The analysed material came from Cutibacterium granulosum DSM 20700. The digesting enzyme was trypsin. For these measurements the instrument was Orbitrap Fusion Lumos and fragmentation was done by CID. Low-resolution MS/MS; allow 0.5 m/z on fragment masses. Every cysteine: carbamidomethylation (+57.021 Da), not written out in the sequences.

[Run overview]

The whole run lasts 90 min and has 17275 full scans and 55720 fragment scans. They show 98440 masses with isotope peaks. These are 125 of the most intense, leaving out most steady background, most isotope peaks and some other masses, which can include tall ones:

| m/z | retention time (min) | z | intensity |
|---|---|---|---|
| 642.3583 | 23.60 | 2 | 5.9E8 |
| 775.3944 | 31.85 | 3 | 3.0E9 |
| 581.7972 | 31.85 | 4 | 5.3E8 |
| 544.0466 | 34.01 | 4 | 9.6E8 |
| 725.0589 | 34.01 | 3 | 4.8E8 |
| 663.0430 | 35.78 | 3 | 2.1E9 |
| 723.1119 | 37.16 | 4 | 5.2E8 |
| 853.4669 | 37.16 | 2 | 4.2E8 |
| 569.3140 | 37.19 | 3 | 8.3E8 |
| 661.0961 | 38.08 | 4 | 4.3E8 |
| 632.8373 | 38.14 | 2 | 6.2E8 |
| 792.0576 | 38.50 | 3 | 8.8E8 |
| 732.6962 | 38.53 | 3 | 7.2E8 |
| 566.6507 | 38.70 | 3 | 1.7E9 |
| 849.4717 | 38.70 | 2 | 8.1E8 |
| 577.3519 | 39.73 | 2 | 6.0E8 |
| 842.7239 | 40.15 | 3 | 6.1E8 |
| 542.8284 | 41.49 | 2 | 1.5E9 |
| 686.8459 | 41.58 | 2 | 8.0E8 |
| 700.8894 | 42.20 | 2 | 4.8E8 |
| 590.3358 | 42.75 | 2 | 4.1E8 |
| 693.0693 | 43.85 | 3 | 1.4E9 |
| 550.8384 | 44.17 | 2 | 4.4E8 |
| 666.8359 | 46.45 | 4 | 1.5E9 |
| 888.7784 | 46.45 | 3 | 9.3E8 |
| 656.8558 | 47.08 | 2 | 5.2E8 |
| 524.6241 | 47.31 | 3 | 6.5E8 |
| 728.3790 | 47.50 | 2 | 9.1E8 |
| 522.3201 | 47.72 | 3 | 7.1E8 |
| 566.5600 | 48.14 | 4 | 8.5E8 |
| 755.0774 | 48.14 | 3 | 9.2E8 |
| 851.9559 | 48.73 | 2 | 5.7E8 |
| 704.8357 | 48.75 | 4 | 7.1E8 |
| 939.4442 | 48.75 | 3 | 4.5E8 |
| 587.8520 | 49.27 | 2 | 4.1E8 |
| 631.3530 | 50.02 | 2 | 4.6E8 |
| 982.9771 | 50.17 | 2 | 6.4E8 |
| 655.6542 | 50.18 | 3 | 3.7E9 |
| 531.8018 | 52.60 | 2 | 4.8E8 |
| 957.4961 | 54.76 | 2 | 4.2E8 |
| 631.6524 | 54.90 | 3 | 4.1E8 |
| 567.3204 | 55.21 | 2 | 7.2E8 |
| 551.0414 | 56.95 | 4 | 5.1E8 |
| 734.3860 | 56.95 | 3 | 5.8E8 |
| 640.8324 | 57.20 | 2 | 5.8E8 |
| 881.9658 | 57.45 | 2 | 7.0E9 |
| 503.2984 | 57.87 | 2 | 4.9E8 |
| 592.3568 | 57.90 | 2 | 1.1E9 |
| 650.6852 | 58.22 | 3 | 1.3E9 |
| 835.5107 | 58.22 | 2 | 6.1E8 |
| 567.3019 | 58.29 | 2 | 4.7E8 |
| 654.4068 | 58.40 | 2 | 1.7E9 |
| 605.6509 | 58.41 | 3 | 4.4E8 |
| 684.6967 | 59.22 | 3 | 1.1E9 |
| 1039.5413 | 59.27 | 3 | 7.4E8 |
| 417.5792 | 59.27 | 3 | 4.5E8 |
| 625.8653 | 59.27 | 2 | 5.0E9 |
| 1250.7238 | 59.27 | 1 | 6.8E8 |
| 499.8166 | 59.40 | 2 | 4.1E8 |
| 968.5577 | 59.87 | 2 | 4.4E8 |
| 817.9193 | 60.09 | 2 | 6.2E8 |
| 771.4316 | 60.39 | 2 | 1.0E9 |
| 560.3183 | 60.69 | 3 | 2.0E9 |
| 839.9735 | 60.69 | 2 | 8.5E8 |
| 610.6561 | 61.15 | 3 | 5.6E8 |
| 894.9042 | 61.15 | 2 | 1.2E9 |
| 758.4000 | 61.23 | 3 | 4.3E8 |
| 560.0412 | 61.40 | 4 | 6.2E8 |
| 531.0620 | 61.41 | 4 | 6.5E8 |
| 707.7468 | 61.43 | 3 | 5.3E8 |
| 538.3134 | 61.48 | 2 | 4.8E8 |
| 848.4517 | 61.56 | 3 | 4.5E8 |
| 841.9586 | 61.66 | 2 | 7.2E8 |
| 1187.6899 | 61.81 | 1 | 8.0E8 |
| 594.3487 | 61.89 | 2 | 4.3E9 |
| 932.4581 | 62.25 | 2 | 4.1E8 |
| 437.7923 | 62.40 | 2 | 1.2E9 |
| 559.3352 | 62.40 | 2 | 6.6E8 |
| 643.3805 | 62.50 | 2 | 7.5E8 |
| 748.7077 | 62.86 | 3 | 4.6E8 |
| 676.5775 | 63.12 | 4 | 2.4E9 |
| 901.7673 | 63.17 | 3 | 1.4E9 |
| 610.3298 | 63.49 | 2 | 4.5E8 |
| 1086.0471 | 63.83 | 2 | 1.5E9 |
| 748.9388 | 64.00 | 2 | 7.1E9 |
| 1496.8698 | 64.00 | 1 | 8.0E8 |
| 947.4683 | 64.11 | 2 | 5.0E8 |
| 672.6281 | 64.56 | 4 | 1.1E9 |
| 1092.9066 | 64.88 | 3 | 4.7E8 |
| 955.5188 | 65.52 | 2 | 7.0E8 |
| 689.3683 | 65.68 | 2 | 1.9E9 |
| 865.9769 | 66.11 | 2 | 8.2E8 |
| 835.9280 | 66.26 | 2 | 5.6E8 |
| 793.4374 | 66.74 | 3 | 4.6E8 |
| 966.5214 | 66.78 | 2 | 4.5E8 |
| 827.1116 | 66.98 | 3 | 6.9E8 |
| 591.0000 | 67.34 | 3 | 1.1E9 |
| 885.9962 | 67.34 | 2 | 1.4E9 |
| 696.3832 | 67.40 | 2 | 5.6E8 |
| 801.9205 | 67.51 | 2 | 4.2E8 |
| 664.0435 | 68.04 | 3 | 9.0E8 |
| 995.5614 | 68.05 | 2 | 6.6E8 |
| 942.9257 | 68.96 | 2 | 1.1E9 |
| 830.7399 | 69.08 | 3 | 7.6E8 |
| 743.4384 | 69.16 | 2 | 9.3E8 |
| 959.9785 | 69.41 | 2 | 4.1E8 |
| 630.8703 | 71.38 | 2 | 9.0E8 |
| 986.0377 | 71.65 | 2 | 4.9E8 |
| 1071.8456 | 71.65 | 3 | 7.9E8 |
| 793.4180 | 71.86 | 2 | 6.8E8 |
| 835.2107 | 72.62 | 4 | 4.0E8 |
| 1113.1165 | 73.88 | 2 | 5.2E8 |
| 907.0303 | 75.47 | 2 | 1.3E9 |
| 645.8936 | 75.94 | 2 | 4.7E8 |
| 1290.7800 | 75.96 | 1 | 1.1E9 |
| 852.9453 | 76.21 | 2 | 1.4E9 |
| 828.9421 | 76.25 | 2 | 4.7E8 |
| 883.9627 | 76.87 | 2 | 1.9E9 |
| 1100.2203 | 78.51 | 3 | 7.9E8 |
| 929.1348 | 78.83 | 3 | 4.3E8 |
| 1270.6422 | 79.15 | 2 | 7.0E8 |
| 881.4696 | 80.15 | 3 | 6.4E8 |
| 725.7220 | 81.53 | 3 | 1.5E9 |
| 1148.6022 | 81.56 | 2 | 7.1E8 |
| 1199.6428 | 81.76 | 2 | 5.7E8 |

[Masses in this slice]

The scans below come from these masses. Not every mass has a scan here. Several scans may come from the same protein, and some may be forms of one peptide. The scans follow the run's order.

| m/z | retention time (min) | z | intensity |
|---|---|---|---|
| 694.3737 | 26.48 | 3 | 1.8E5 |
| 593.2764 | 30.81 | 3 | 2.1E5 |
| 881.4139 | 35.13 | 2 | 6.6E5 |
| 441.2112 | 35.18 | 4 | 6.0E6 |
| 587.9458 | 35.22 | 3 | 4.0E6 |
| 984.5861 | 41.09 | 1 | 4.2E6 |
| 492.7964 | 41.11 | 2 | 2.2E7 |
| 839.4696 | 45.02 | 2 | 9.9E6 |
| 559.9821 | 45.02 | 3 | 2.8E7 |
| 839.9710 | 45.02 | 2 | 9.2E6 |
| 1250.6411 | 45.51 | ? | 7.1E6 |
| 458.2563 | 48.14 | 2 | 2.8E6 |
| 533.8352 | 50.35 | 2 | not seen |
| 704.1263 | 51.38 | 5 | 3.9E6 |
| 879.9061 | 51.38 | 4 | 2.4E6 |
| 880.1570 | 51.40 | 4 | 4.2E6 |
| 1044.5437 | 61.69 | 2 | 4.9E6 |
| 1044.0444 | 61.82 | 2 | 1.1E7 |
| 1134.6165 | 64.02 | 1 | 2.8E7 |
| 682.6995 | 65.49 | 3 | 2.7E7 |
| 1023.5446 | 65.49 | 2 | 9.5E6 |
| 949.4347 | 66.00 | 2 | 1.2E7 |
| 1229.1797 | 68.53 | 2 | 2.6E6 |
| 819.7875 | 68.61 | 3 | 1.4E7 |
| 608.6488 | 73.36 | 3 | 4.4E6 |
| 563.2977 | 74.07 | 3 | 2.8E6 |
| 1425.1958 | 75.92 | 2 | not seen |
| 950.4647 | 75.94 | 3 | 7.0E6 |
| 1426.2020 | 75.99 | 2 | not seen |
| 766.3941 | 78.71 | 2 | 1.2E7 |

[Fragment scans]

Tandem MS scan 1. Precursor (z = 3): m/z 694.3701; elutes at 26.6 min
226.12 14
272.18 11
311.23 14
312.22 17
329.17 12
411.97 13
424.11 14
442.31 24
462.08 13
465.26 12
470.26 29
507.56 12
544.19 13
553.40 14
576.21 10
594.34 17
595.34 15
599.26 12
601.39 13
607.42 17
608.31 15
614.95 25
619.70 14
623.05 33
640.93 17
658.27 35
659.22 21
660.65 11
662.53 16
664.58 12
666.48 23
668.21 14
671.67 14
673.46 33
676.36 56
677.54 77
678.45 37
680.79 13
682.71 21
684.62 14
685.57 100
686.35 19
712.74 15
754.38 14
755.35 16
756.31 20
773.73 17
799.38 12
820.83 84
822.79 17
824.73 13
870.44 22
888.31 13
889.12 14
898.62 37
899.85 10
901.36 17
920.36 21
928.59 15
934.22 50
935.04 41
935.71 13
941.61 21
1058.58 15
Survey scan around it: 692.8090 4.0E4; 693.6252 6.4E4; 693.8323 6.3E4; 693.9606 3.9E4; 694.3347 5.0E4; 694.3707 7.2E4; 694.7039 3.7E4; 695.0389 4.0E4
Sequence: LTAGVESGSEHPIAHAVLHR
Conf.: high, 99%
Protein: Cation-transporting P-type ATPase B (H641_03797, U1FDA6)
Assigned peaks:
m/z 312.22: y2
m/z 576.21: y10(2+)
m/z 712.74: y13(2+)
m/z 820.83: y15(2+)
m/z 898.62: y17(2+)
m/z 934.22: y18(2+)
m/z 623.05: y18(3+)
m/z 442.31: b5
m/z 658.27: b7
m/z 666.48: b14-H2O(2+)
m/z 553.40: b6-H2O or b17(3+)

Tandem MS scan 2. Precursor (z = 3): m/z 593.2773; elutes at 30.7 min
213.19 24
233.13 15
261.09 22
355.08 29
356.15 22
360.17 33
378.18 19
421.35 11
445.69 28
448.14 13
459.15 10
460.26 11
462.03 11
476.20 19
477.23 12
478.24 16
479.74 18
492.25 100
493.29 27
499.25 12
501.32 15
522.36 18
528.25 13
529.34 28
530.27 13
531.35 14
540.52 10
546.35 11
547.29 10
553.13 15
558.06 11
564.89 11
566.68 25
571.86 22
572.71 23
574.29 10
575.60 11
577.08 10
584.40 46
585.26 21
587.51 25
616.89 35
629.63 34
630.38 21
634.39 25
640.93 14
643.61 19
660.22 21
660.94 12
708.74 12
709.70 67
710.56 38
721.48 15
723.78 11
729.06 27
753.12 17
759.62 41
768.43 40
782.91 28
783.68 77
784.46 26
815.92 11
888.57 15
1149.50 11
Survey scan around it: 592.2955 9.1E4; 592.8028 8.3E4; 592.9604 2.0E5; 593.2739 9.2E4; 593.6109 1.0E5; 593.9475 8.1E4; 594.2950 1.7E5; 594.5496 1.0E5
Sequence: M[Oxidation]LTHLFECTHPGYR
Conf.: high, 98%
Protein: DUF3027 domain-containing protein (H641_09014, U1GEB2)
Assigned peaks:
m/z 492.25: y4
m/z 629.63: y5
m/z 445.69: y7(2+)
m/z 815.92: y13(2+)
m/z 261.09: b2
m/z 499.25: b4
m/z 888.57: b7
m/z 233.13: a2
m/z 759.62: y12(2+) or b6
m/z 1149.50: b9 or y9-NH3
m/z 587.51: prec-H2O(3+)
m/z 493.29: y4 isotope

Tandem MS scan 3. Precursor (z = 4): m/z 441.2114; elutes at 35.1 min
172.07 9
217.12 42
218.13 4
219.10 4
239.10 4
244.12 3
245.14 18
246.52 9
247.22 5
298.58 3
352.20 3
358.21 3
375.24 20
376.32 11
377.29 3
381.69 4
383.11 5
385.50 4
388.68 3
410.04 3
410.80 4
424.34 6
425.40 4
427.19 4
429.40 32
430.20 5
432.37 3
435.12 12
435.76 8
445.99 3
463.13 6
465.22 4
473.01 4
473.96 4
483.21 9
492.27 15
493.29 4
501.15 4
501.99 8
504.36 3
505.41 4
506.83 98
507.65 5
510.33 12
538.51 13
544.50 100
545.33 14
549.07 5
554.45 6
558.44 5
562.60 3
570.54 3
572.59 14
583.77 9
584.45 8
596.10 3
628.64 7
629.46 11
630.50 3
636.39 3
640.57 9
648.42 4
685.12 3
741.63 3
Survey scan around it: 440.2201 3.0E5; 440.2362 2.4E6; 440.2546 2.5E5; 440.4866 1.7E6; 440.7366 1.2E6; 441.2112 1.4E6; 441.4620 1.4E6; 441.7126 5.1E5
Against scan 2, this peptide measures about 15.99 Da lighter. Recurring here: scan 2's y4 and y5. Moved by the same mass: scan 2's b2 to 245.14, b4 to 483.21.
Sequence: MLTHLFECTHPGYR
Conf.: high, 99%
Protein: DUF3027 domain-containing protein (H641_09014, U1GEB2)
Assigned peaks:
m/z 492.27: y4
m/z 629.46: y5
m/z 510.33: y8(2+)
m/z 583.77: y9(2+)
m/z 640.57: y10(2+)
m/z 506.83: y12(3+)
m/z 544.50: y13(3+)
m/z 245.14: b2
m/z 483.21: b4
m/z 217.12: a2
m/z 493.29: y4 isotope
m/z 630.50: y5 isotope

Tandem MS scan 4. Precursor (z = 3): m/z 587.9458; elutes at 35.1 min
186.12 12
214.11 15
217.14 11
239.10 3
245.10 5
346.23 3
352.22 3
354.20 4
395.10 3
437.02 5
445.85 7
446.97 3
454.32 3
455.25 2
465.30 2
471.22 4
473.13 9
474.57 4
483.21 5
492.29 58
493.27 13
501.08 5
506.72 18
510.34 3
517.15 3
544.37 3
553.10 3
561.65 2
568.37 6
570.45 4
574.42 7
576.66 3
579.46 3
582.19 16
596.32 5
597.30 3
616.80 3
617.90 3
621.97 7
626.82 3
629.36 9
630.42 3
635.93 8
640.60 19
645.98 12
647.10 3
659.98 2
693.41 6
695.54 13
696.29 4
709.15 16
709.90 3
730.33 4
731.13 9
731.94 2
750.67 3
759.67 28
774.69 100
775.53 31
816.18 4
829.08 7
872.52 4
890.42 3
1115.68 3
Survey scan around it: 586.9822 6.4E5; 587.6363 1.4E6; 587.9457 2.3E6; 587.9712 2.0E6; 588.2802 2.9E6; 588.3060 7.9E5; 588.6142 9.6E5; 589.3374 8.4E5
The same neutral mass as scan 3, in a different charge state and at about the same time. The peaks in common include that scan's b2, b4, y4, y5, y8(2+), y10(2+) and y12(3+).
Sequence: MLTHLFECTHPGYR
Conf.: high, 99%
Protein: DUF3027 domain-containing protein (H641_09014, U1GEB2)
Assigned peaks:
m/z 395.10: y3
m/z 492.29: y4
m/z 629.36: y5
m/z 730.33: y6
m/z 890.42: y7
m/z 445.85: y7(2+)
m/z 510.34: y8(2+)
m/z 640.60: y10(2+)
m/z 709.15: y11(2+)
m/z 473.13: y11(3+)
m/z 759.67: y12(2+)
m/z 506.72: y12(3+)
m/z 245.10: b2
m/z 346.23: b3
m/z 483.21: b4
m/z 596.32: b5
m/z 872.52: b7
m/z 635.93: b10(2+)
m/z 465.30: b4-H2O
m/z 217.14: a2
m/z 582.19: prec-H2O(3+)
m/z 493.27: y4 isotope
m/z 630.42: y5 isotope

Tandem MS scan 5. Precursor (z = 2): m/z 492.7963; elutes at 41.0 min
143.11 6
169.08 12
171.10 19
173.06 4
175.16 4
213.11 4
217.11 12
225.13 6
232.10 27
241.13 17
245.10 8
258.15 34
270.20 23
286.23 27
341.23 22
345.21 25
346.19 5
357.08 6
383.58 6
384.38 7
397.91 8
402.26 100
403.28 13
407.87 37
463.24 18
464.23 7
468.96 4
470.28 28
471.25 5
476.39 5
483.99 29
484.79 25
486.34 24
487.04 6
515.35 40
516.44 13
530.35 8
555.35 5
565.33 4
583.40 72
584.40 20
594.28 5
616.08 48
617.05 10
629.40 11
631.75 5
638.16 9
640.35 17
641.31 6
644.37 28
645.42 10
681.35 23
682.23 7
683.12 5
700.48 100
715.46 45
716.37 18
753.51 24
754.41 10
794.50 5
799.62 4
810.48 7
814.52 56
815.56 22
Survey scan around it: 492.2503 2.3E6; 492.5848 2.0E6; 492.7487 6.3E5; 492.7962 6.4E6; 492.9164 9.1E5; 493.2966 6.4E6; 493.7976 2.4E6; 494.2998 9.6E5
Sequence: AVVAELGLGR
Conf.: high, 99%
Protein: DUF3027 domain-containing protein (H641_09014, U1GEB2)
Assigned peaks:
m/z 175.16: y1
m/z 232.10: y2
m/z 345.21: y3
m/z 402.26: y4
m/z 515.35: y5
m/z 258.15: y5(2+)
m/z 644.37: y6
m/z 715.46: y7
m/z 814.52: y8
m/z 407.87: y8(2+)
m/z 171.10: b2
m/z 270.20: b3
m/z 341.23: b4
m/z 470.28: b5
m/z 583.40: b6
m/z 640.35: b7
m/z 753.51: b8
m/z 810.48: b9
m/z 565.33: b6-H2O
m/z 143.11: a2
m/z 555.35: a6
m/z 483.99: prec-H2O(2+)
m/z 403.28: y4 isotope
m/z 471.25: b5 isotope
m/z 516.44: y5 isotope
m/z 584.40: b6 isotope
m/z 641.31: b7 isotope
m/z 645.42: y6 isotope
m/z 716.37: y7 isotope
m/z 754.41: b8 isotope
m/z 815.56: y8 isotope

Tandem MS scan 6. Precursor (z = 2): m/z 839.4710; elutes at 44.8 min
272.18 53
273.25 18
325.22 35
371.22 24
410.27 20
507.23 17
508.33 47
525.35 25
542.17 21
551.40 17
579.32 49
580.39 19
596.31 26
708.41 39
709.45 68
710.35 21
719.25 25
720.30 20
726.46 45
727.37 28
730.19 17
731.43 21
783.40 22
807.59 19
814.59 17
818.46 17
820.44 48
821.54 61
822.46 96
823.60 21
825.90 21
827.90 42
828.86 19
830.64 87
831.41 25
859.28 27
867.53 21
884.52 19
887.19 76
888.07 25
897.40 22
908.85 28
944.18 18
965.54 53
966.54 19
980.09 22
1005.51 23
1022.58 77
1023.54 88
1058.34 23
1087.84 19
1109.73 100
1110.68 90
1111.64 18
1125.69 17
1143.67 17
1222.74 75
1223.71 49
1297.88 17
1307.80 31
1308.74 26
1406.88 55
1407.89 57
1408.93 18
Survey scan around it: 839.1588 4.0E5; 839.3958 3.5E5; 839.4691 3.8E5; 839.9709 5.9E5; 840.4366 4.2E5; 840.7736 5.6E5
Sequence: LQTILSGGSIEAHVPR
Conf.: high, 99%
Protein: Ribosomal protein uS12 methylthiotransferase RimO (rimO, A0A9X5R2N3)
Assigned peaks:
m/z 272.18: y2
m/z 371.22: y3
m/z 508.33: y4
m/z 579.32: y5
m/z 708.41: y6
m/z 821.54: y7
m/z 965.54: y9
m/z 1022.58: y10
m/z 1109.73: y11
m/z 1222.74: y12
m/z 1307.80: b13
m/z 1406.88: b14
m/z 325.22: b3-H2O
m/z 551.40: b5-H2O
m/z 830.64: prec-H2O(2+)
m/z 580.39: y5 isotope
m/z 966.54: y9 isotope
m/z 1223.71: y12 isotope
m/z 1308.74: b13 isotope
m/z 1407.89: b14 isotope

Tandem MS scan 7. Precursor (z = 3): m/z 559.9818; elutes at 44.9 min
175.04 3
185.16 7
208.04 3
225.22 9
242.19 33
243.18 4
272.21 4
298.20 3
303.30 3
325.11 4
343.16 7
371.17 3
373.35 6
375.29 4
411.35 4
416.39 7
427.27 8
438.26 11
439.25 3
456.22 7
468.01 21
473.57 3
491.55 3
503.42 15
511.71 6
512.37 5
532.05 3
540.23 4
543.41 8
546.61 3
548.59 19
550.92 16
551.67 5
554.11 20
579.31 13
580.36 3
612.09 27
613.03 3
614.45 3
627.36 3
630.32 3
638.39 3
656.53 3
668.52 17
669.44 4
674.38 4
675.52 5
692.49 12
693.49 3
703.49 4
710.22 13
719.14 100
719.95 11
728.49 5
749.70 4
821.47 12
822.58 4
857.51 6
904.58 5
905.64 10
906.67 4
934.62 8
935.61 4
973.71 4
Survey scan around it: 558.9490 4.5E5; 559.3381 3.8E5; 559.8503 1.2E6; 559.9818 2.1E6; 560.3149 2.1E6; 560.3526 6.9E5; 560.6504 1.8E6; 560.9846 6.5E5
The same neutral mass as scan 6, in a different charge state and at about the same time. The peaks in common include scan 6's y2, y3, y5 and y7.
Sequence: LQTILSGGSIEAHVPR
Conf.: high, 99%
Protein: Ribosomal protein uS12 methylthiotransferase RimO (rimO, A0A9X5R2N3)
Assigned peaks:
m/z 175.04: y1
m/z 272.21: y2
m/z 371.17: y3
m/z 579.31: y5
m/z 821.47: y7
m/z 612.09: y12(2+)
m/z 668.52: y13(2+)
m/z 719.14: y14(2+)
m/z 242.19: b2
m/z 343.16: b3
m/z 456.22: b4
m/z 656.53: b6
m/z 857.51: b9
m/z 438.26: b4-H2O
m/z 638.39: b6-H2O
m/z 554.11: prec-H2O(3+)
m/z 580.36: y5 isotope
m/z 822.58: y7 isotope

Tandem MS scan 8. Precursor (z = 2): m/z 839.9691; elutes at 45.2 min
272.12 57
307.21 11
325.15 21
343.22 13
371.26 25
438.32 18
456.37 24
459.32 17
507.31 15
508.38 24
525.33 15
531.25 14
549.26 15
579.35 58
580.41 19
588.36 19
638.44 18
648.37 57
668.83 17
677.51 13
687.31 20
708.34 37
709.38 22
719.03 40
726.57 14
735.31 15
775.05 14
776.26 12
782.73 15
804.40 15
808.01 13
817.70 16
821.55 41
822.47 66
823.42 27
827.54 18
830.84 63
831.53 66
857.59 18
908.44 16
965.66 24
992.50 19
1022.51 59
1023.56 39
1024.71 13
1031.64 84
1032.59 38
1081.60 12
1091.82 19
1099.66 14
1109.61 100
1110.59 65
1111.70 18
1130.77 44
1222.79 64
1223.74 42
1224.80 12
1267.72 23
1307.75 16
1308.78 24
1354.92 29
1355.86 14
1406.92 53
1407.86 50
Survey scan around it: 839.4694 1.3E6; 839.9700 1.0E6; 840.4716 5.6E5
Sequence: LQTILSGGSIEAHVPR via the M+1 peak
Conf.: high, 99%
Protein: Ribosomal protein uS12 methylthiotransferase RimO (rimO, A0A9X5R2N3)
Assigned peaks:
m/z 272.12: y2
m/z 371.26: y3
m/z 508.38: y4
m/z 579.35: y5
m/z 708.34: y6
m/z 821.55: y7
m/z 908.44: y8
m/z 965.66: y9
m/z 1022.51: y10
m/z 1109.61: y11
m/z 1222.79: y12
m/z 719.03: y14(2+)
m/z 343.22: b3
m/z 456.37: b4
m/z 857.59: b9
m/z 1099.66: b11
m/z 1307.75: b13
m/z 1406.92: b14
m/z 804.40: y7-NH3
m/z 325.15: b3-H2O
m/z 438.32: b4-H2O
m/z 638.44: b6-H2O
m/z 1081.60: b11-H2O
m/z 830.84: prec-H2O(2+)
m/z 580.41: y5 isotope
m/z 1023.56: y10 isotope
m/z 1110.59: y11 isotope
m/z 1223.74: y12 isotope
m/z 1407.86: b14 isotope

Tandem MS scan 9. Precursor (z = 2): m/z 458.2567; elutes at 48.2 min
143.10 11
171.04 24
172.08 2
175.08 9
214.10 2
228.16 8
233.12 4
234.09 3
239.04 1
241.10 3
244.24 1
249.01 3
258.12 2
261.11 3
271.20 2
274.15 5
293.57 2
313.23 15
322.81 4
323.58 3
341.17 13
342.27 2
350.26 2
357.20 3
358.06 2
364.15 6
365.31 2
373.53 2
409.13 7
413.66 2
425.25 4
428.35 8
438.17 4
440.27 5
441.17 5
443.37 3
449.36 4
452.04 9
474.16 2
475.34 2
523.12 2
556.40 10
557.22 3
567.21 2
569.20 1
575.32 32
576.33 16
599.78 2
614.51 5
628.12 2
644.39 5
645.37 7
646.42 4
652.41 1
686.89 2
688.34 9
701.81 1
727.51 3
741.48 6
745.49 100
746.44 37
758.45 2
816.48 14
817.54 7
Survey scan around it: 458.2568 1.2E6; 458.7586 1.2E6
Sequence: VAGLDWVR
Conf.: fairly high, 95%
Protein: Ribosomal protein uS12 methylthiotransferase RimO (rimO, A0A9X5R2N3)
Assigned peaks:
m/z 175.08: y1
m/z 274.15: y2
m/z 575.32: y4
m/z 688.34: y5
m/z 745.49: y6
m/z 816.48: y7
m/z 171.04: b2
m/z 228.16: b3
m/z 341.17: b4
m/z 741.48: b7
m/z 438.17: b5-H2O
m/z 143.10: a2
m/z 313.23: a4
m/z 576.33: y4 isotope
m/z 746.44: y6 isotope
m/z 817.54: y7 isotope

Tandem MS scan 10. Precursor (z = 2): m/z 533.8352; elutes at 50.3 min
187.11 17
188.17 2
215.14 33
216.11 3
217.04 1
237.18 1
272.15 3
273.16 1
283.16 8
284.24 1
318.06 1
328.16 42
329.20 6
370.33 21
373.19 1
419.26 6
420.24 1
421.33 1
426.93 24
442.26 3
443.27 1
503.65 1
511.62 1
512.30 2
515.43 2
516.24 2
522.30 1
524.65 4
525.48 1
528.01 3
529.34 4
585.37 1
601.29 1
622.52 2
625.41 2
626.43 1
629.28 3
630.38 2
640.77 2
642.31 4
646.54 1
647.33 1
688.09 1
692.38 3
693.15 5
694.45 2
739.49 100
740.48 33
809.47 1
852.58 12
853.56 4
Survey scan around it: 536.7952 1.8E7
Sequence: TLLPLSPVAR
Conf.: high, 99%
Protein: Ribosomal protein uS12 methylthiotransferase RimO (rimO, A0A9X5R2N3)
Assigned peaks:
m/z 442.26: y4
m/z 529.34: y5
m/z 642.31: y6
m/z 739.49: y7
m/z 370.33: y7(2+)
m/z 852.58: y8
m/z 426.93: y8(2+)
m/z 215.14: b2
m/z 328.16: b3
m/z 187.11: a2
m/z 694.45: a7
m/z 443.27: y4 isotope
m/z 740.48: y7 isotope
m/z 853.56: y8 isotope

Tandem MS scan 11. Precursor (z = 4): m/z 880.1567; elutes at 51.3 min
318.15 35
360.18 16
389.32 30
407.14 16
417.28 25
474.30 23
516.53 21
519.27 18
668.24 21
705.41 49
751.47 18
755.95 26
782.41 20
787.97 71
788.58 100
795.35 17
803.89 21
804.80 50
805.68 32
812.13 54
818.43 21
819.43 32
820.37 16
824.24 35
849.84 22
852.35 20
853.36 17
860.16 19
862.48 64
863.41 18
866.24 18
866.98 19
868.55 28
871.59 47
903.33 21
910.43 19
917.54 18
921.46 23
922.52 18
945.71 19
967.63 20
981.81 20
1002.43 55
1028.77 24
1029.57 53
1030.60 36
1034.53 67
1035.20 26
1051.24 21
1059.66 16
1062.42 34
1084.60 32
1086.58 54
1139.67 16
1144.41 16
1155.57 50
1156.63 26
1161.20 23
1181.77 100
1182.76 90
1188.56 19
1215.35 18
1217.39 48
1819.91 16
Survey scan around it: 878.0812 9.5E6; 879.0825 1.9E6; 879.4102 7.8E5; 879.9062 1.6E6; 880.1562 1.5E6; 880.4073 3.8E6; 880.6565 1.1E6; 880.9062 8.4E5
Sequence: IFGVCTNEYAPFDGTVVHVEHGCGGHSDVVEK via the M+1 peak
Conf.: high, 99%
Protein: DUF3027 domain-containing protein (H641_09014, U1GEB2)
Assigned peaks:
m/z 474.30: y4
m/z 1144.41: y11
m/z 824.24: y15(2+)
m/z 1002.43: y19(2+)
m/z 1059.66: y20(2+)
m/z 1181.77: y22(2+)
m/z 1217.39: y23(2+)
m/z 812.13: y23(3+)
m/z 866.24: y24(3+)
m/z 1034.53: y28(3+)
m/z 1086.58: y30(3+)
m/z 318.15: b3
m/z 417.28: b4
m/z 921.46: b8
m/z 1084.60: b9
m/z 1155.57: b10
m/z 795.35: y7-H2O
m/z 852.35: y8-H2O
m/z 910.43: y9-NH3
m/z 389.32: a4
m/z 903.33: b8-H2O or y25-H2O(3+)
m/z 1156.63: b10 isotope

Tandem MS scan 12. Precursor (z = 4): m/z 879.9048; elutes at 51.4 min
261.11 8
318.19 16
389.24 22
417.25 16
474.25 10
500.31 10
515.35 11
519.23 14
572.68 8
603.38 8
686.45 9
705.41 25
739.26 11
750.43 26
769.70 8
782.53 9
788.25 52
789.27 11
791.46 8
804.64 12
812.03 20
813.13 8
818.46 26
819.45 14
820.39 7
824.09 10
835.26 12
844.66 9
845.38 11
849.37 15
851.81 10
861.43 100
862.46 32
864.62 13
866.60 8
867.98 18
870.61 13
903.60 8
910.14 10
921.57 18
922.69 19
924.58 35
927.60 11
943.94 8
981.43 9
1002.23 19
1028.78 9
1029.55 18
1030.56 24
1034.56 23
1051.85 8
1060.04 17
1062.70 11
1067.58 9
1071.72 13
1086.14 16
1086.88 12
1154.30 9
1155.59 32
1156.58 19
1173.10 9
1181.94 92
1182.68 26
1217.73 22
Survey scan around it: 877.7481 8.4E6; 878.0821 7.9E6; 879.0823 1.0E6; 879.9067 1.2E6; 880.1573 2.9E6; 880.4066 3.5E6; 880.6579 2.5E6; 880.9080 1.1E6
Sequence: IFGVCTNEYAPFDGTVVHVEHGCGGHSDVVEK
Conf.: fairly high, 90%
Protein: DUF3027 domain-containing protein (H641_09014, U1GEB2)
Assigned peaks:
m/z 474.25: y4
m/z 870.61: y8
m/z 927.60: y9
m/z 572.68: y11(2+)
m/z 824.09: y15(2+)
m/z 1002.23: y19(2+)
m/z 1181.94: y22(2+)
m/z 788.25: y22(3+)
m/z 812.03: y23(3+)
m/z 261.11: b2
m/z 318.19: b3
m/z 417.25: b4
m/z 921.57: b8
m/z 1155.59: b10
m/z 1067.58: b9-NH3 or y29(3+)
m/z 1156.58: b10 isotope

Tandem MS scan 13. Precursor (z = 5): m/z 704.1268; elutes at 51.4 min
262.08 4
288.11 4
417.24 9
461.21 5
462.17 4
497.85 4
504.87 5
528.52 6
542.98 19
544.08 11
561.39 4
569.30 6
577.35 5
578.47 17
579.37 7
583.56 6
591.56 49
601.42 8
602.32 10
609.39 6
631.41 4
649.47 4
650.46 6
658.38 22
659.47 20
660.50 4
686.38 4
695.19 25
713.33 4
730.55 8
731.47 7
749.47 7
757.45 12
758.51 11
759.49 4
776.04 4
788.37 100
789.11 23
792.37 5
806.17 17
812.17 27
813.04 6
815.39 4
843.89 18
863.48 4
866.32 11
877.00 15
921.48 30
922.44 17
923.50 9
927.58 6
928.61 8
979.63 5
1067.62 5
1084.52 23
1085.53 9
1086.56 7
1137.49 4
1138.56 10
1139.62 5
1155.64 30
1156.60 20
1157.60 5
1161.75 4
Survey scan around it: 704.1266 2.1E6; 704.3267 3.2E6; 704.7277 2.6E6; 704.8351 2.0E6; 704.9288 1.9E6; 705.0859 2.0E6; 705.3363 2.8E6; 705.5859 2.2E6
The same neutral mass as scan 12, in a different charge state and at about the same time. Shared peaks include that scan's b4, b8, b10, y9 and y22(3+).
Sequence: IFGVCTNEYAPFDGTVVHVEHGCGGHSDVVEK
Conf.: fairly high, 90%
Protein: DUF3027 domain-containing protein (H641_09014, U1GEB2)
Assigned peaks:
m/z 927.58: y9
m/z 788.37: y22(3+)
m/z 866.32: y24(3+)
m/z 417.24: b4
m/z 577.35: b5
m/z 792.37: b7
m/z 921.48: b8
m/z 1084.52: b9
m/z 542.98: b9(2+)
m/z 1155.64: b10
m/z 578.47: b10(2+)
m/z 591.56: b16(3+)
m/z 658.38: y6-H2O
m/z 1137.49: b10-H2O
m/z 1138.56: b10-NH3
m/z 922.44: b8 isotope
m/z 1085.53: b9 isotope
m/z 1139.62: b10-NH3 isotope
m/z 1156.60: b10 isotope

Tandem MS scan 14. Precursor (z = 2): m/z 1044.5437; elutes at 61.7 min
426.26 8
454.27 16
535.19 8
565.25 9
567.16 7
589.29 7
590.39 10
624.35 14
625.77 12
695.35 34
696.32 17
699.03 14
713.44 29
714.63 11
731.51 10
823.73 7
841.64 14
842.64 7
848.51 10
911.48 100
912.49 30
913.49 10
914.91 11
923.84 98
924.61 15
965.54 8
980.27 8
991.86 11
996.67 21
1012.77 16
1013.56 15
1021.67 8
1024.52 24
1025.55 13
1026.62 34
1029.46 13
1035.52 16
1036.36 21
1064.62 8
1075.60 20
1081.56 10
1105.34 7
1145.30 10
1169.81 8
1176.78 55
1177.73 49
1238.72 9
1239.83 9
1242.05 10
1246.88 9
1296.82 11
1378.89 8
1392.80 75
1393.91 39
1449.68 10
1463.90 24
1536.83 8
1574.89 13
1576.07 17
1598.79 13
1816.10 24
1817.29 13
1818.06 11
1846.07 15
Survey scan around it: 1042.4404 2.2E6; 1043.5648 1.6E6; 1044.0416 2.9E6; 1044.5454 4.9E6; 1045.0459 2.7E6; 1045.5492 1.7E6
Sequence: LQPGDIAPGTLLPTPDNDPR via the M+1 peak
Conf.: fairly high, 85%
Other contenders: another sequence or form [very low, 15%]
Protein: DUF3027 domain-containing protein (H641_09014, U1GEB2)
Assigned peaks:
m/z 713.44: y6
m/z 911.48: y8
m/z 1024.52: y9
m/z 1238.72: y11
m/z 1392.80: y13
m/z 1463.90: y14
m/z 1846.07: y18
m/z 923.84: y18(2+)
m/z 624.35: b6
m/z 695.35: b7
m/z 1176.78: b12
m/z 1816.10: b18
m/z 696.32: b7 isotope
m/z 714.63: y6 isotope
m/z 912.49: y8 isotope
m/z 1025.55: y9 isotope
m/z 1177.73: b12 isotope
m/z 1393.91: y13 isotope
m/z 1817.29: b18 isotope

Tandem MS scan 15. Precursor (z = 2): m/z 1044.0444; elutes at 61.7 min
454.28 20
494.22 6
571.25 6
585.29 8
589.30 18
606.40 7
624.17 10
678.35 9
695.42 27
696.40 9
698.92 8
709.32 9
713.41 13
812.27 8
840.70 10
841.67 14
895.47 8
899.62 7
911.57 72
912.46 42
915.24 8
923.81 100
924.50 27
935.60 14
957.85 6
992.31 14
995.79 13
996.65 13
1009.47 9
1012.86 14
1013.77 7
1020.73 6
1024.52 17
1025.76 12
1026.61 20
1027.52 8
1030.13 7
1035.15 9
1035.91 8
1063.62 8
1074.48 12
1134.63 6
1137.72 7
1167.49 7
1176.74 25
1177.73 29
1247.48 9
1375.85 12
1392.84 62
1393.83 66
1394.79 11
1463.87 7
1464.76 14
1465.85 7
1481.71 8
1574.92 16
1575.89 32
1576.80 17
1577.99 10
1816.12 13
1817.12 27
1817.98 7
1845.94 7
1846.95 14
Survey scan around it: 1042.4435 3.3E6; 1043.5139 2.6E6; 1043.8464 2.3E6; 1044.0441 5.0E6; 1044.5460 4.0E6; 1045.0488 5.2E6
Sequence: LQPGDIAPGTLLPTPDNDPR
Conf.: fairly high, 90%
Protein: DUF3027 domain-containing protein (H641_09014, U1GEB2)
Assigned peaks:
m/z 713.41: y6
m/z 911.57: y8
m/z 1024.52: y9
m/z 1137.72: y10
m/z 1392.84: y13
m/z 1463.87: y14
m/z 1845.94: y18
m/z 923.81: y18(2+)
m/z 624.17: b6
m/z 695.42: b7
m/z 1063.62: b11
m/z 1176.74: b12
m/z 1816.12: b18
m/z 1375.85: y13-NH3
m/z 494.22: b5-NH3
m/z 606.40: b6-H2O
m/z 678.35: b7-NH3
m/z 1035.15: prec-H2O(2+)
m/z 696.40: b7 isotope
m/z 912.46: y8 isotope
m/z 1393.83: y13 isotope

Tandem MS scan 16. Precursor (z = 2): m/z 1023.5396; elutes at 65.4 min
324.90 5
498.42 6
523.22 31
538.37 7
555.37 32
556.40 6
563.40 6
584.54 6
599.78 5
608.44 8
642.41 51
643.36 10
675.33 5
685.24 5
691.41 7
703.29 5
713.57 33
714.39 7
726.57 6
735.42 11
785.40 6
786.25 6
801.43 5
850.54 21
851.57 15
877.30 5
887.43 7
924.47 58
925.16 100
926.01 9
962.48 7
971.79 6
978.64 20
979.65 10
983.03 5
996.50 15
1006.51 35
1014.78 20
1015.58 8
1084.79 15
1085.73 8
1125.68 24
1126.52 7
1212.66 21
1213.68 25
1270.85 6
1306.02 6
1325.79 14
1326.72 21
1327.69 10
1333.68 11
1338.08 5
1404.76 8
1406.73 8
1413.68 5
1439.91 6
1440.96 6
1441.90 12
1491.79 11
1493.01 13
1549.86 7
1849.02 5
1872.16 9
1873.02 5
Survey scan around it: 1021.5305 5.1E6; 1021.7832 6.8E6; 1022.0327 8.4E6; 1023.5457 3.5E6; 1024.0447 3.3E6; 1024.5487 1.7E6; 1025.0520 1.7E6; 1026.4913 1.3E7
Sequence: VVPYFDLSFQHASGPLLR
Conf.: fairly high, 90%
Protein: Ribosomal protein uS12 methylthiotransferase RimO (rimO, A0A9X5R2N3)
Assigned peaks:
m/z 498.42: y4
m/z 555.37: y5
m/z 642.41: y6
m/z 713.57: y7
m/z 850.54: y8
m/z 978.64: y9
m/z 1125.68: y10
m/z 563.40: y10(2+)
m/z 1212.66: y11
m/z 1325.79: y12
m/z 1440.96: y13
m/z 924.47: y16(2+)
m/z 1333.68: b11
m/z 1404.76: b12
m/z 1491.79: b13
m/z 1872.16: b17
m/z 538.37: y5-NH3
m/z 1014.78: prec-H2O(2+)
m/z 556.40: y5 isotope
m/z 643.36: y6 isotope
m/z 714.39: y7 isotope
m/z 851.57: y8 isotope
m/z 979.65: y9 isotope
m/z 1126.52: y10 isotope
m/z 1873.02: b17 isotope

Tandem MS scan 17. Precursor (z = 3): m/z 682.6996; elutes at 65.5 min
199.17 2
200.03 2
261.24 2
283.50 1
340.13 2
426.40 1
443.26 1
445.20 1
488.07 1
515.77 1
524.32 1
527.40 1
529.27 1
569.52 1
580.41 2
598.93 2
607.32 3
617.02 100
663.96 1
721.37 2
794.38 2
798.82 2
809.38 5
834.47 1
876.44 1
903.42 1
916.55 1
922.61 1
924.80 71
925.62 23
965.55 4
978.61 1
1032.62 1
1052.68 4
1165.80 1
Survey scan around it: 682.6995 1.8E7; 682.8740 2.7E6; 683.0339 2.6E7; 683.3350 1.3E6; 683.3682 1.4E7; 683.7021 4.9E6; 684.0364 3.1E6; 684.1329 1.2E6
Sequence: VVPYFDLSFQHASGPLLR
Conf.: fairly high, 90%
Protein: Ribosomal protein uS12 methylthiotransferase RimO (rimO, A0A9X5R2N3)
Assigned peaks:
m/z 607.32: y11(2+)
m/z 794.38: y14(2+)
m/z 924.80: y16(2+)
m/z 617.02: y16(3+)
m/z 199.17: b2

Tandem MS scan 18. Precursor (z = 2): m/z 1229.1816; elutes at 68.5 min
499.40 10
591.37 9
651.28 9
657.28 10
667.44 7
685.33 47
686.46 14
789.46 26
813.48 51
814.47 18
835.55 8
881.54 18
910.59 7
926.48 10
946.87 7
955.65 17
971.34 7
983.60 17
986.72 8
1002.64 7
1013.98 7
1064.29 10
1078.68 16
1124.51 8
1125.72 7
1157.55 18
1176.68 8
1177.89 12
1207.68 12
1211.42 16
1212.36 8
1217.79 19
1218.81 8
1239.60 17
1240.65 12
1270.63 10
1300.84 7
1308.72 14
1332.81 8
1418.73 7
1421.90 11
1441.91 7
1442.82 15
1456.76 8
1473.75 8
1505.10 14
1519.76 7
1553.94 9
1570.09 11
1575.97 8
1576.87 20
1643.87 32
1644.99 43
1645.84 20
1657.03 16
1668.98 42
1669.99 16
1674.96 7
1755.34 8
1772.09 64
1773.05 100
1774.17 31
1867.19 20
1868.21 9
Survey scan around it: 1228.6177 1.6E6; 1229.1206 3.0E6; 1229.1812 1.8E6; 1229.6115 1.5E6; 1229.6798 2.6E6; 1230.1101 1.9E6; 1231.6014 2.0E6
Sequence: VSYLQPAELRPSLVDVMLTTPK
Conf.: fairly high, 90%
Protein: Ribosomal protein uS12 methylthiotransferase RimO (rimO, A0A9X5R2N3)
Assigned peaks:
m/z 789.46: y7
m/z 1300.84: y12
m/z 651.28: y12(2+)
m/z 1456.76: y13
m/z 1570.09: y14
m/z 1867.19: y17
m/z 591.37: b5
m/z 1157.55: b10
m/z 1553.94: b14
m/z 1668.98: b15
m/z 986.72: y9-NH3
m/z 983.60: b9-H2O
m/z 1669.99: b15 isotope
m/z 1868.21: y17 isotope

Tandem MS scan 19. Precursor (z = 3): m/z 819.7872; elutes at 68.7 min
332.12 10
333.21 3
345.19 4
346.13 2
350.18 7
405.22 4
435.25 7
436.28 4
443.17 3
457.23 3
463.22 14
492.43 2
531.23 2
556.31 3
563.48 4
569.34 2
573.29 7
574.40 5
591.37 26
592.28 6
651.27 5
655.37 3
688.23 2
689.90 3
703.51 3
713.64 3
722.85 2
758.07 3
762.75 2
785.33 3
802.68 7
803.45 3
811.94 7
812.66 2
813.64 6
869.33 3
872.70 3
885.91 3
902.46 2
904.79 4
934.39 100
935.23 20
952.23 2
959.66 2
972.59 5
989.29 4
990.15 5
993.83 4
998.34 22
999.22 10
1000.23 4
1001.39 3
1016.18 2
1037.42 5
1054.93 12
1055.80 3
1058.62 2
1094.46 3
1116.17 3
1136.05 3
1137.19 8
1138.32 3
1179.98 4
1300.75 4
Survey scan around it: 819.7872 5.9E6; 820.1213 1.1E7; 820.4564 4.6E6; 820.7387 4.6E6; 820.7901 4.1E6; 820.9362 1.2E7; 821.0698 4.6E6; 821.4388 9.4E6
Sequence: VSYLQPAELRPSLVDVMLTTPK
Conf.: high, 99%
Protein: Ribosomal protein uS12 methylthiotransferase RimO (rimO, A0A9X5R2N3)
Assigned peaks:
m/z 345.19: y3
m/z 1300.75: y12
m/z 934.39: y17(2+)
m/z 998.34: y18(2+)
m/z 1054.93: y19(2+)
m/z 350.18: b3
m/z 463.22: b4
m/z 591.37: b5
m/z 688.23: b6
m/z 332.12: b3-H2O
m/z 573.29: b5-H2O
m/z 592.28: b5 isotope

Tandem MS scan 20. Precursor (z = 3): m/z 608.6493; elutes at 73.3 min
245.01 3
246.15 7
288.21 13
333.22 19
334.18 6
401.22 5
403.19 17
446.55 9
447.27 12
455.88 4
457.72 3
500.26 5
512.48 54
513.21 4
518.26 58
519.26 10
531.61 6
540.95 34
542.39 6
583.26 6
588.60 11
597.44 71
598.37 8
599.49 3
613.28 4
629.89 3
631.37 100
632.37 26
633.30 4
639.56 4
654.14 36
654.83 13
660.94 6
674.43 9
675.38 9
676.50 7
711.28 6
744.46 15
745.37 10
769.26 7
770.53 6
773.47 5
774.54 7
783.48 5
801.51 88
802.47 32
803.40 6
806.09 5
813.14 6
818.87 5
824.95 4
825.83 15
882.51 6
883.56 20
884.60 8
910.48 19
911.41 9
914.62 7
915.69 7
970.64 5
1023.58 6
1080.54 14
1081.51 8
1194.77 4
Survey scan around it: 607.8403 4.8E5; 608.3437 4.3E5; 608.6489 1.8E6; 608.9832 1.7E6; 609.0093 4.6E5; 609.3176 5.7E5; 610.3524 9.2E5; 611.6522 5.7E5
Sequence: RFGDAESFLGIIDDIR
Conf.: high, 99%
Protein: Ribosomal protein uS12 methylthiotransferase RimO (rimO, A0A9X5R2N3)
Assigned peaks:
m/z 288.21: y2
m/z 403.19: y3
m/z 518.26: y4
m/z 631.37: y5
m/z 744.46: y6
m/z 801.51: y7
m/z 401.22: y7(2+)
m/z 914.62: y8
m/z 457.72: y8(2+)
m/z 639.56: y11(2+)
m/z 910.48: b8
m/z 455.88: b8(2+)
m/z 1023.58: b9
m/z 512.48: b9(2+)
m/z 1080.54: b10
m/z 540.95: b10(2+)
m/z 597.44: b11(2+)
m/z 654.14: b12(2+)
m/z 500.26: y4-H2O
m/z 613.28: y5-H2O
m/z 783.48: y7-H2O
m/z 588.60: b11-H2O(2+)
m/z 333.22: a3
m/z 519.26: y4 isotope
m/z 632.37: y5 isotope
m/z 802.47: y7 isotope
m/z 911.41: b8 isotope
m/z 1081.51: b10 isotope

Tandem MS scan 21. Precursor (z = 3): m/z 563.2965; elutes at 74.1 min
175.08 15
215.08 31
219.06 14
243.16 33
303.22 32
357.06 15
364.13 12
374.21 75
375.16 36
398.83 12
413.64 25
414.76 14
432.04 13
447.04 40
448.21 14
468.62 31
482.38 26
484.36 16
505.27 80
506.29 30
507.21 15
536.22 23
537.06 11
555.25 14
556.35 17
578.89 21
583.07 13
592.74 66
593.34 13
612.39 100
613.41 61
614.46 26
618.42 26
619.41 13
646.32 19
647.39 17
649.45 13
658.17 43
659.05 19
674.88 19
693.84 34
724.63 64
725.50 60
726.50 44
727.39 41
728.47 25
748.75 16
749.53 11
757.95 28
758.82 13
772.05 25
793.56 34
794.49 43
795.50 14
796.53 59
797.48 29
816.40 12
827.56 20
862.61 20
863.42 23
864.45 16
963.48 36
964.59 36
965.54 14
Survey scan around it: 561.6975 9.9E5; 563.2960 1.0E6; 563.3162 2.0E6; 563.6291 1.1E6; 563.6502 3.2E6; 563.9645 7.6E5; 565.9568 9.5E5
Sequence: RSALADLVDELMAQR
Conf.: high, 99%
Protein: Ribosomal protein uS12 methylthiotransferase RimO (rimO, A0A9X5R2N3)
Assigned peaks:
m/z 175.08: y1
m/z 303.22: y2
m/z 374.21: y3
m/z 505.27: y4
m/z 618.42: y5
m/z 862.61: y7
m/z 432.04: y7(2+)
m/z 364.13: b7(2+)
m/z 413.64: b8(2+)
m/z 536.22: b10(2+)
m/z 592.74: b11(2+)
m/z 658.17: b12(2+)
m/z 693.84: b13(2+)
m/z 506.29: y4 isotope
m/z 619.41: y5 isotope

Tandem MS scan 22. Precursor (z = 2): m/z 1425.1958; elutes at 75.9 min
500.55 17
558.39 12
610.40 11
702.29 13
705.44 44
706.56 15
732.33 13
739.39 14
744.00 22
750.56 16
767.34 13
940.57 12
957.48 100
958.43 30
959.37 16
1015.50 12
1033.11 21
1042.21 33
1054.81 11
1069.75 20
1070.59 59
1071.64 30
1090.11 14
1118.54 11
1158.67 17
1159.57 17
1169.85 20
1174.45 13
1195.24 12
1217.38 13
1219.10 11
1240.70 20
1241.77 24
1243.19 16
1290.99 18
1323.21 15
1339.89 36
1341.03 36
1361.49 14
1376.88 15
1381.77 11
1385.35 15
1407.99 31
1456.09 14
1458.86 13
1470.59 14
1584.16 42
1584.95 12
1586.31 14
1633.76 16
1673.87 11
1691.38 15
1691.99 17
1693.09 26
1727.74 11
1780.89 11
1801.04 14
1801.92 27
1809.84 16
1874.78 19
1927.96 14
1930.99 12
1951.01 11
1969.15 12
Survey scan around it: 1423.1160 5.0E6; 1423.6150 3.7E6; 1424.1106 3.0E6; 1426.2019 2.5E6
Sequence: SNFITGFPGETDEDVAVLHDFLAQAR
Conf.: fairly high, 90%
Protein: Ribosomal protein uS12 methylthiotransferase RimO (rimO, A0A9X5R2N3)
Assigned peaks:
m/z 558.39: y5
m/z 705.44: y6
m/z 957.48: y8
m/z 1070.59: y9
m/z 1240.70: y11
m/z 1339.89: y12
m/z 1042.21: y19(2+)
m/z 1381.77: y25(2+)
m/z 767.34: b7
m/z 1015.50: b19(2+)
m/z 940.57: y8-NH3
m/z 739.39: a7
m/z 706.56: y6 isotope
m/z 958.43: y8 isotope
m/z 1071.64: y9 isotope
m/z 1341.03: y12 isotope

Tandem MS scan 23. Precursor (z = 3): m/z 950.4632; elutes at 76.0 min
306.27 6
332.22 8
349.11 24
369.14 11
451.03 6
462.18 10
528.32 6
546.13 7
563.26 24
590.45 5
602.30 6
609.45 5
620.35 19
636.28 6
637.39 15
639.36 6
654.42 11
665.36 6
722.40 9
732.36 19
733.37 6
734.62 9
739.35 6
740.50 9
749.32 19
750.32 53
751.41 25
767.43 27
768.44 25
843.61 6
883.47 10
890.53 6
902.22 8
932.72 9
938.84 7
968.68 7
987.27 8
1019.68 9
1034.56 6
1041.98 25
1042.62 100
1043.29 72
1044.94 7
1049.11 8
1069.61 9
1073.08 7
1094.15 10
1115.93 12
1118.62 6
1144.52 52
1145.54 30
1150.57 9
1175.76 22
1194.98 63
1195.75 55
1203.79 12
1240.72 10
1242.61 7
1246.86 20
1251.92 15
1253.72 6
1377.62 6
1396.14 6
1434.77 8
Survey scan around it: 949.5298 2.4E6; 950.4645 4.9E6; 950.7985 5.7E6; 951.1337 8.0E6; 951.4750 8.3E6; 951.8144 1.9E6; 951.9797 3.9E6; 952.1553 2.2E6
Same neutral mass as scan 22, in a different charge state and at about the same time. The peaks in common include that scan's b7, y11 and y19(2+).
Sequence: SNFITGFPGETDEDVAVLHDFLAQAR
Conf.: fairly high, 90%
Protein: Ribosomal protein uS12 methylthiotransferase RimO (rimO, A0A9X5R2N3)
Assigned peaks:
m/z 1240.72: y11
m/z 1041.98: y19(2+)
m/z 1115.93: y20(2+)
m/z 1144.52: y21(2+)
m/z 1194.98: y22(2+)
m/z 883.47: y24(3+)
m/z 349.11: b3
m/z 462.18: b4
m/z 563.26: b5
m/z 620.35: b6
m/z 767.43: b7
m/z 890.53: b17(2+)
m/z 1073.08: b20(2+)
m/z 332.22: b3-NH3
m/z 602.30: b6-H2O
m/z 749.32: b7-H2O
m/z 750.32: b7-NH3
m/z 1377.62: b13-H2O
m/z 739.35: a7
m/z 751.41: b7-NH3 isotope

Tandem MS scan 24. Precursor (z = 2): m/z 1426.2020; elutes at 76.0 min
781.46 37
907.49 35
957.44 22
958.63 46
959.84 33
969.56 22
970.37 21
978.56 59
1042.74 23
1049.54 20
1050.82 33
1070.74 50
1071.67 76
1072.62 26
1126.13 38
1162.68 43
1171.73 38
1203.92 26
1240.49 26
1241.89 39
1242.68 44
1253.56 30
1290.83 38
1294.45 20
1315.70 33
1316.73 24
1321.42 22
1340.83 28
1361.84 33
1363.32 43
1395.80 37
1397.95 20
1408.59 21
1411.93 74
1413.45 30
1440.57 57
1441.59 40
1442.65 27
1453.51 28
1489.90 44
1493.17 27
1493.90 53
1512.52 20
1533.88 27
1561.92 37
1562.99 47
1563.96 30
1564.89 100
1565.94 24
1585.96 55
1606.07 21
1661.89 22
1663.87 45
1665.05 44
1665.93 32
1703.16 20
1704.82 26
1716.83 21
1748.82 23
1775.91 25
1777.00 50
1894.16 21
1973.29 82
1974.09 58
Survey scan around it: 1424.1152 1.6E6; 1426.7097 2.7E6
Sequence: SNFITGFPGETDEDVAVLHDFLAQAR via the M+2 peak
Conf.: very low, 30%
Other contenders: LVTTGLGSETDLTAMQALAAQATMATER [very low, 15%]; SNFITGFPGETDEDVAVLHDFLAQ[Deamidated]AR via the M+1 peak [very low, 15%]; another sequence or form [low, 40%]
Protein: Ribosomal protein uS12 methylthiotransferase RimO (rimO, A0A9X5R2N3), if the peptide is right
Assigned peaks (best match):
m/z 957.44: y8
m/z 1070.74: y9
m/z 1240.49: y11
m/z 1395.80: b13

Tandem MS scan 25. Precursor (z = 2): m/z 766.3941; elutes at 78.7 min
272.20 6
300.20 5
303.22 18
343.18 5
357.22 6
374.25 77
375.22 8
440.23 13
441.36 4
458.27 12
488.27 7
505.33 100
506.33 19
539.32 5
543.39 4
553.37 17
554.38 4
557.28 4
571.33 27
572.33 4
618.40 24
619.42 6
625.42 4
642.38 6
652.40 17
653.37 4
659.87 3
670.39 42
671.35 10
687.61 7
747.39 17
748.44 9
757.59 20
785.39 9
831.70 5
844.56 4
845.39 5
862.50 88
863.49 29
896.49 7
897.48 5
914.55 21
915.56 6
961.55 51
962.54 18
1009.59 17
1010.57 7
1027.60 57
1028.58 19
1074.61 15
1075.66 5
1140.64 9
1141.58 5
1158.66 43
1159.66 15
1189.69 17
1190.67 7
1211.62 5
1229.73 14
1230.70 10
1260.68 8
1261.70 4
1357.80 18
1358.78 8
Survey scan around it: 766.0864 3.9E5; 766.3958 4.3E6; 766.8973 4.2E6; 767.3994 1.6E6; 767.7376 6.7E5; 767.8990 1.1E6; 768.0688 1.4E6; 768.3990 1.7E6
Compared with scan 21, this peptide measures about 156.09 Da lighter. Shared peaks include scan 21's y2, y3, y4, y5 and y7.
Sequence: SALADLVDELMAQR
Conf.: high, 99%
Protein: Ribosomal protein uS12 methylthiotransferase RimO (rimO, A0A9X5R2N3)
Assigned peaks:
m/z 303.22: y2
m/z 374.25: y3
m/z 505.33: y4
m/z 618.40: y5
m/z 747.39: y6
m/z 862.50: y7
m/z 961.55: y8
m/z 1074.61: y9
m/z 1189.69: y10
m/z 1260.68: y11
m/z 687.61: y12(2+)
m/z 272.20: b3
m/z 343.18: b4
m/z 458.27: b5
m/z 571.33: b6
m/z 670.39: b7
m/z 785.39: b8
m/z 914.55: b9
m/z 1027.60: b10
m/z 1158.66: b11
m/z 1229.73: b12
m/z 1357.80: b13
m/z 357.22: y3-NH3
m/z 488.27: y4-NH3
m/z 844.56: y7-H2O
m/z 845.39: y7-NH3
m/z 440.23: b5-H2O
m/z 553.37: b6-H2O
m/z 652.40: b7-H2O
m/z 896.49: b9-H2O
m/z 1009.59: b10-H2O
m/z 1140.64: b11-H2O
m/z 1211.62: b12-H2O
m/z 543.39: a6
m/z 642.38: a7
m/z 757.59: prec-H2O(2+)
m/z 375.22: y3 isotope
m/z 441.36: b5-H2O isotope
m/z 506.33: y4 isotope
m/z 572.33: b6 isotope
m/z 619.42: y5 isotope
m/z 653.37: b7-H2O isotope
m/z 671.35: b7 isotope
m/z 748.44: y6 isotope
m/z 863.49: y7 isotope
m/z 915.56: b9 isotope
m/z 962.54: y8 isotope
m/z 1010.57: b10-H2O isotope
m/z 1028.58: b10 isotope
m/z 1075.66: y9 isotope
m/z 1141.58: b11-H2O isotope
m/z 1159.66: b11 isotope
m/z 1190.67: y10 isotope
m/z 1230.70: b12 isotope
m/z 1261.70: y11 isotope
m/z 1358.78: b13 isotope

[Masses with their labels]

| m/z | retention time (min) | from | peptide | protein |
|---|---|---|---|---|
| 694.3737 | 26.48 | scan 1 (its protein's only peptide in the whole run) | LTAGVESGSEHPIAHAVLHR | Cation-transporting P-type ATPase B (U1FDA6) (rests on one peptide) |
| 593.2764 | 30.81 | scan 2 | M[Oxidation]LTHLFECTHPGYR | DUF3027 domain-containing protein (U1GEB2) |
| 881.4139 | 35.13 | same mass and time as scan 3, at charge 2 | MLTHLFECTHPGYR | DUF3027 domain-containing protein (U1GEB2) |
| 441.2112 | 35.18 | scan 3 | MLTHLFECTHPGYR | DUF3027 domain-containing protein (U1GEB2) |
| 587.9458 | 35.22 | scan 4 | MLTHLFECTHPGYR | DUF3027 domain-containing protein (U1GEB2) |
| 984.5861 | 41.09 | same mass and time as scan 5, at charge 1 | AVVAELGLGR | DUF3027 domain-containing protein (U1GEB2) |
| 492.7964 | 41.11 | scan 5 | AVVAELGLGR | DUF3027 domain-containing protein (U1GEB2) |
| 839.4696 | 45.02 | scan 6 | LQTILSGGSIEAHVPR | rimO |
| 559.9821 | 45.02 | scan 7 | LQTILSGGSIEAHVPR | rimO |
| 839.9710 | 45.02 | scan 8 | LQTILSGGSIEAHVPR via the M+1 peak | rimO |
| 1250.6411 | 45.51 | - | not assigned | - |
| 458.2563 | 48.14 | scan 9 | VAGLDWVR | rimO |
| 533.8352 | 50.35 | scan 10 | TLLPLSPVAR | rimO |
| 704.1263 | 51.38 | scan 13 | IFGVCTNEYAPFDGTVVHVEHGCGGHSDVVEK | DUF3027 domain-containing protein (U1GEB2) |
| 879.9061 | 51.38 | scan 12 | IFGVCTNEYAPFDGTVVHVEHGCGGHSDVVEK | DUF3027 domain-containing protein (U1GEB2) |
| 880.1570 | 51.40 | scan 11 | IFGVCTNEYAPFDGTVVHVEHGCGGHSDVVEK via the M+1 peak | DUF3027 domain-containing protein (U1GEB2) |
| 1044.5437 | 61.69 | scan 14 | LQPGDIAPGTLLPTPDNDPR via the M+1 peak | DUF3027 domain-containing protein (U1GEB2) |
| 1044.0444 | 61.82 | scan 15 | LQPGDIAPGTLLPTPDNDPR | DUF3027 domain-containing protein (U1GEB2) |
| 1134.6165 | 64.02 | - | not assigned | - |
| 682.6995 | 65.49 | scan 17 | VVPYFDLSFQHASGPLLR | rimO |
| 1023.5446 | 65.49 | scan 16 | VVPYFDLSFQHASGPLLR | rimO |
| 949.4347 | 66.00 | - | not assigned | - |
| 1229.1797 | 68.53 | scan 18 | VSYLQPAELRPSLVDVMLTTPK | rimO |
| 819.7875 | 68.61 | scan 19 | VSYLQPAELRPSLVDVMLTTPK | rimO |
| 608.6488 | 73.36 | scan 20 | RFGDAESFLGIIDDIR | rimO |
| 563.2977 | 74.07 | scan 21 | RSALADLVDELMAQR | rimO |
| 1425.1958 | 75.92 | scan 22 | SNFITGFPGETDEDVAVLHDFLAQAR | rimO |
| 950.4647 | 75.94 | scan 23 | SNFITGFPGETDEDVAVLHDFLAQAR | rimO |
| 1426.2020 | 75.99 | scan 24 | SNFITGFPGETDEDVAVLHDFLAQAR via the M+2 peak (only a guess) | rimO, if the peptide is right |
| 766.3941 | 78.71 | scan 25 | SALADLVDELMAQR | rimO |

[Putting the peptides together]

- Scans 2, 3, 4, 5, 11, 12, 13, 14 and 15: 4 peptides of DUF3027 domain-containing protein (H641_09014, U1GEB2). These scans cover residues 75-88, 131-150, 174-183 and 234-265 of its 288 residues.
- Scans 6, 7, 8, 9, 10, 16, 17, 18, 19, 20, 21, 22, 23 and 25: 9 peptides of Ribosomal protein uS12 methylthiotransferase RimO (rimO, A0A9X5R2N3). These scans cover residues 112-127, 131-140, 297-344, 348-363, 373-398 and 431-445 of its 512 residues. Scan 24 may belong here too.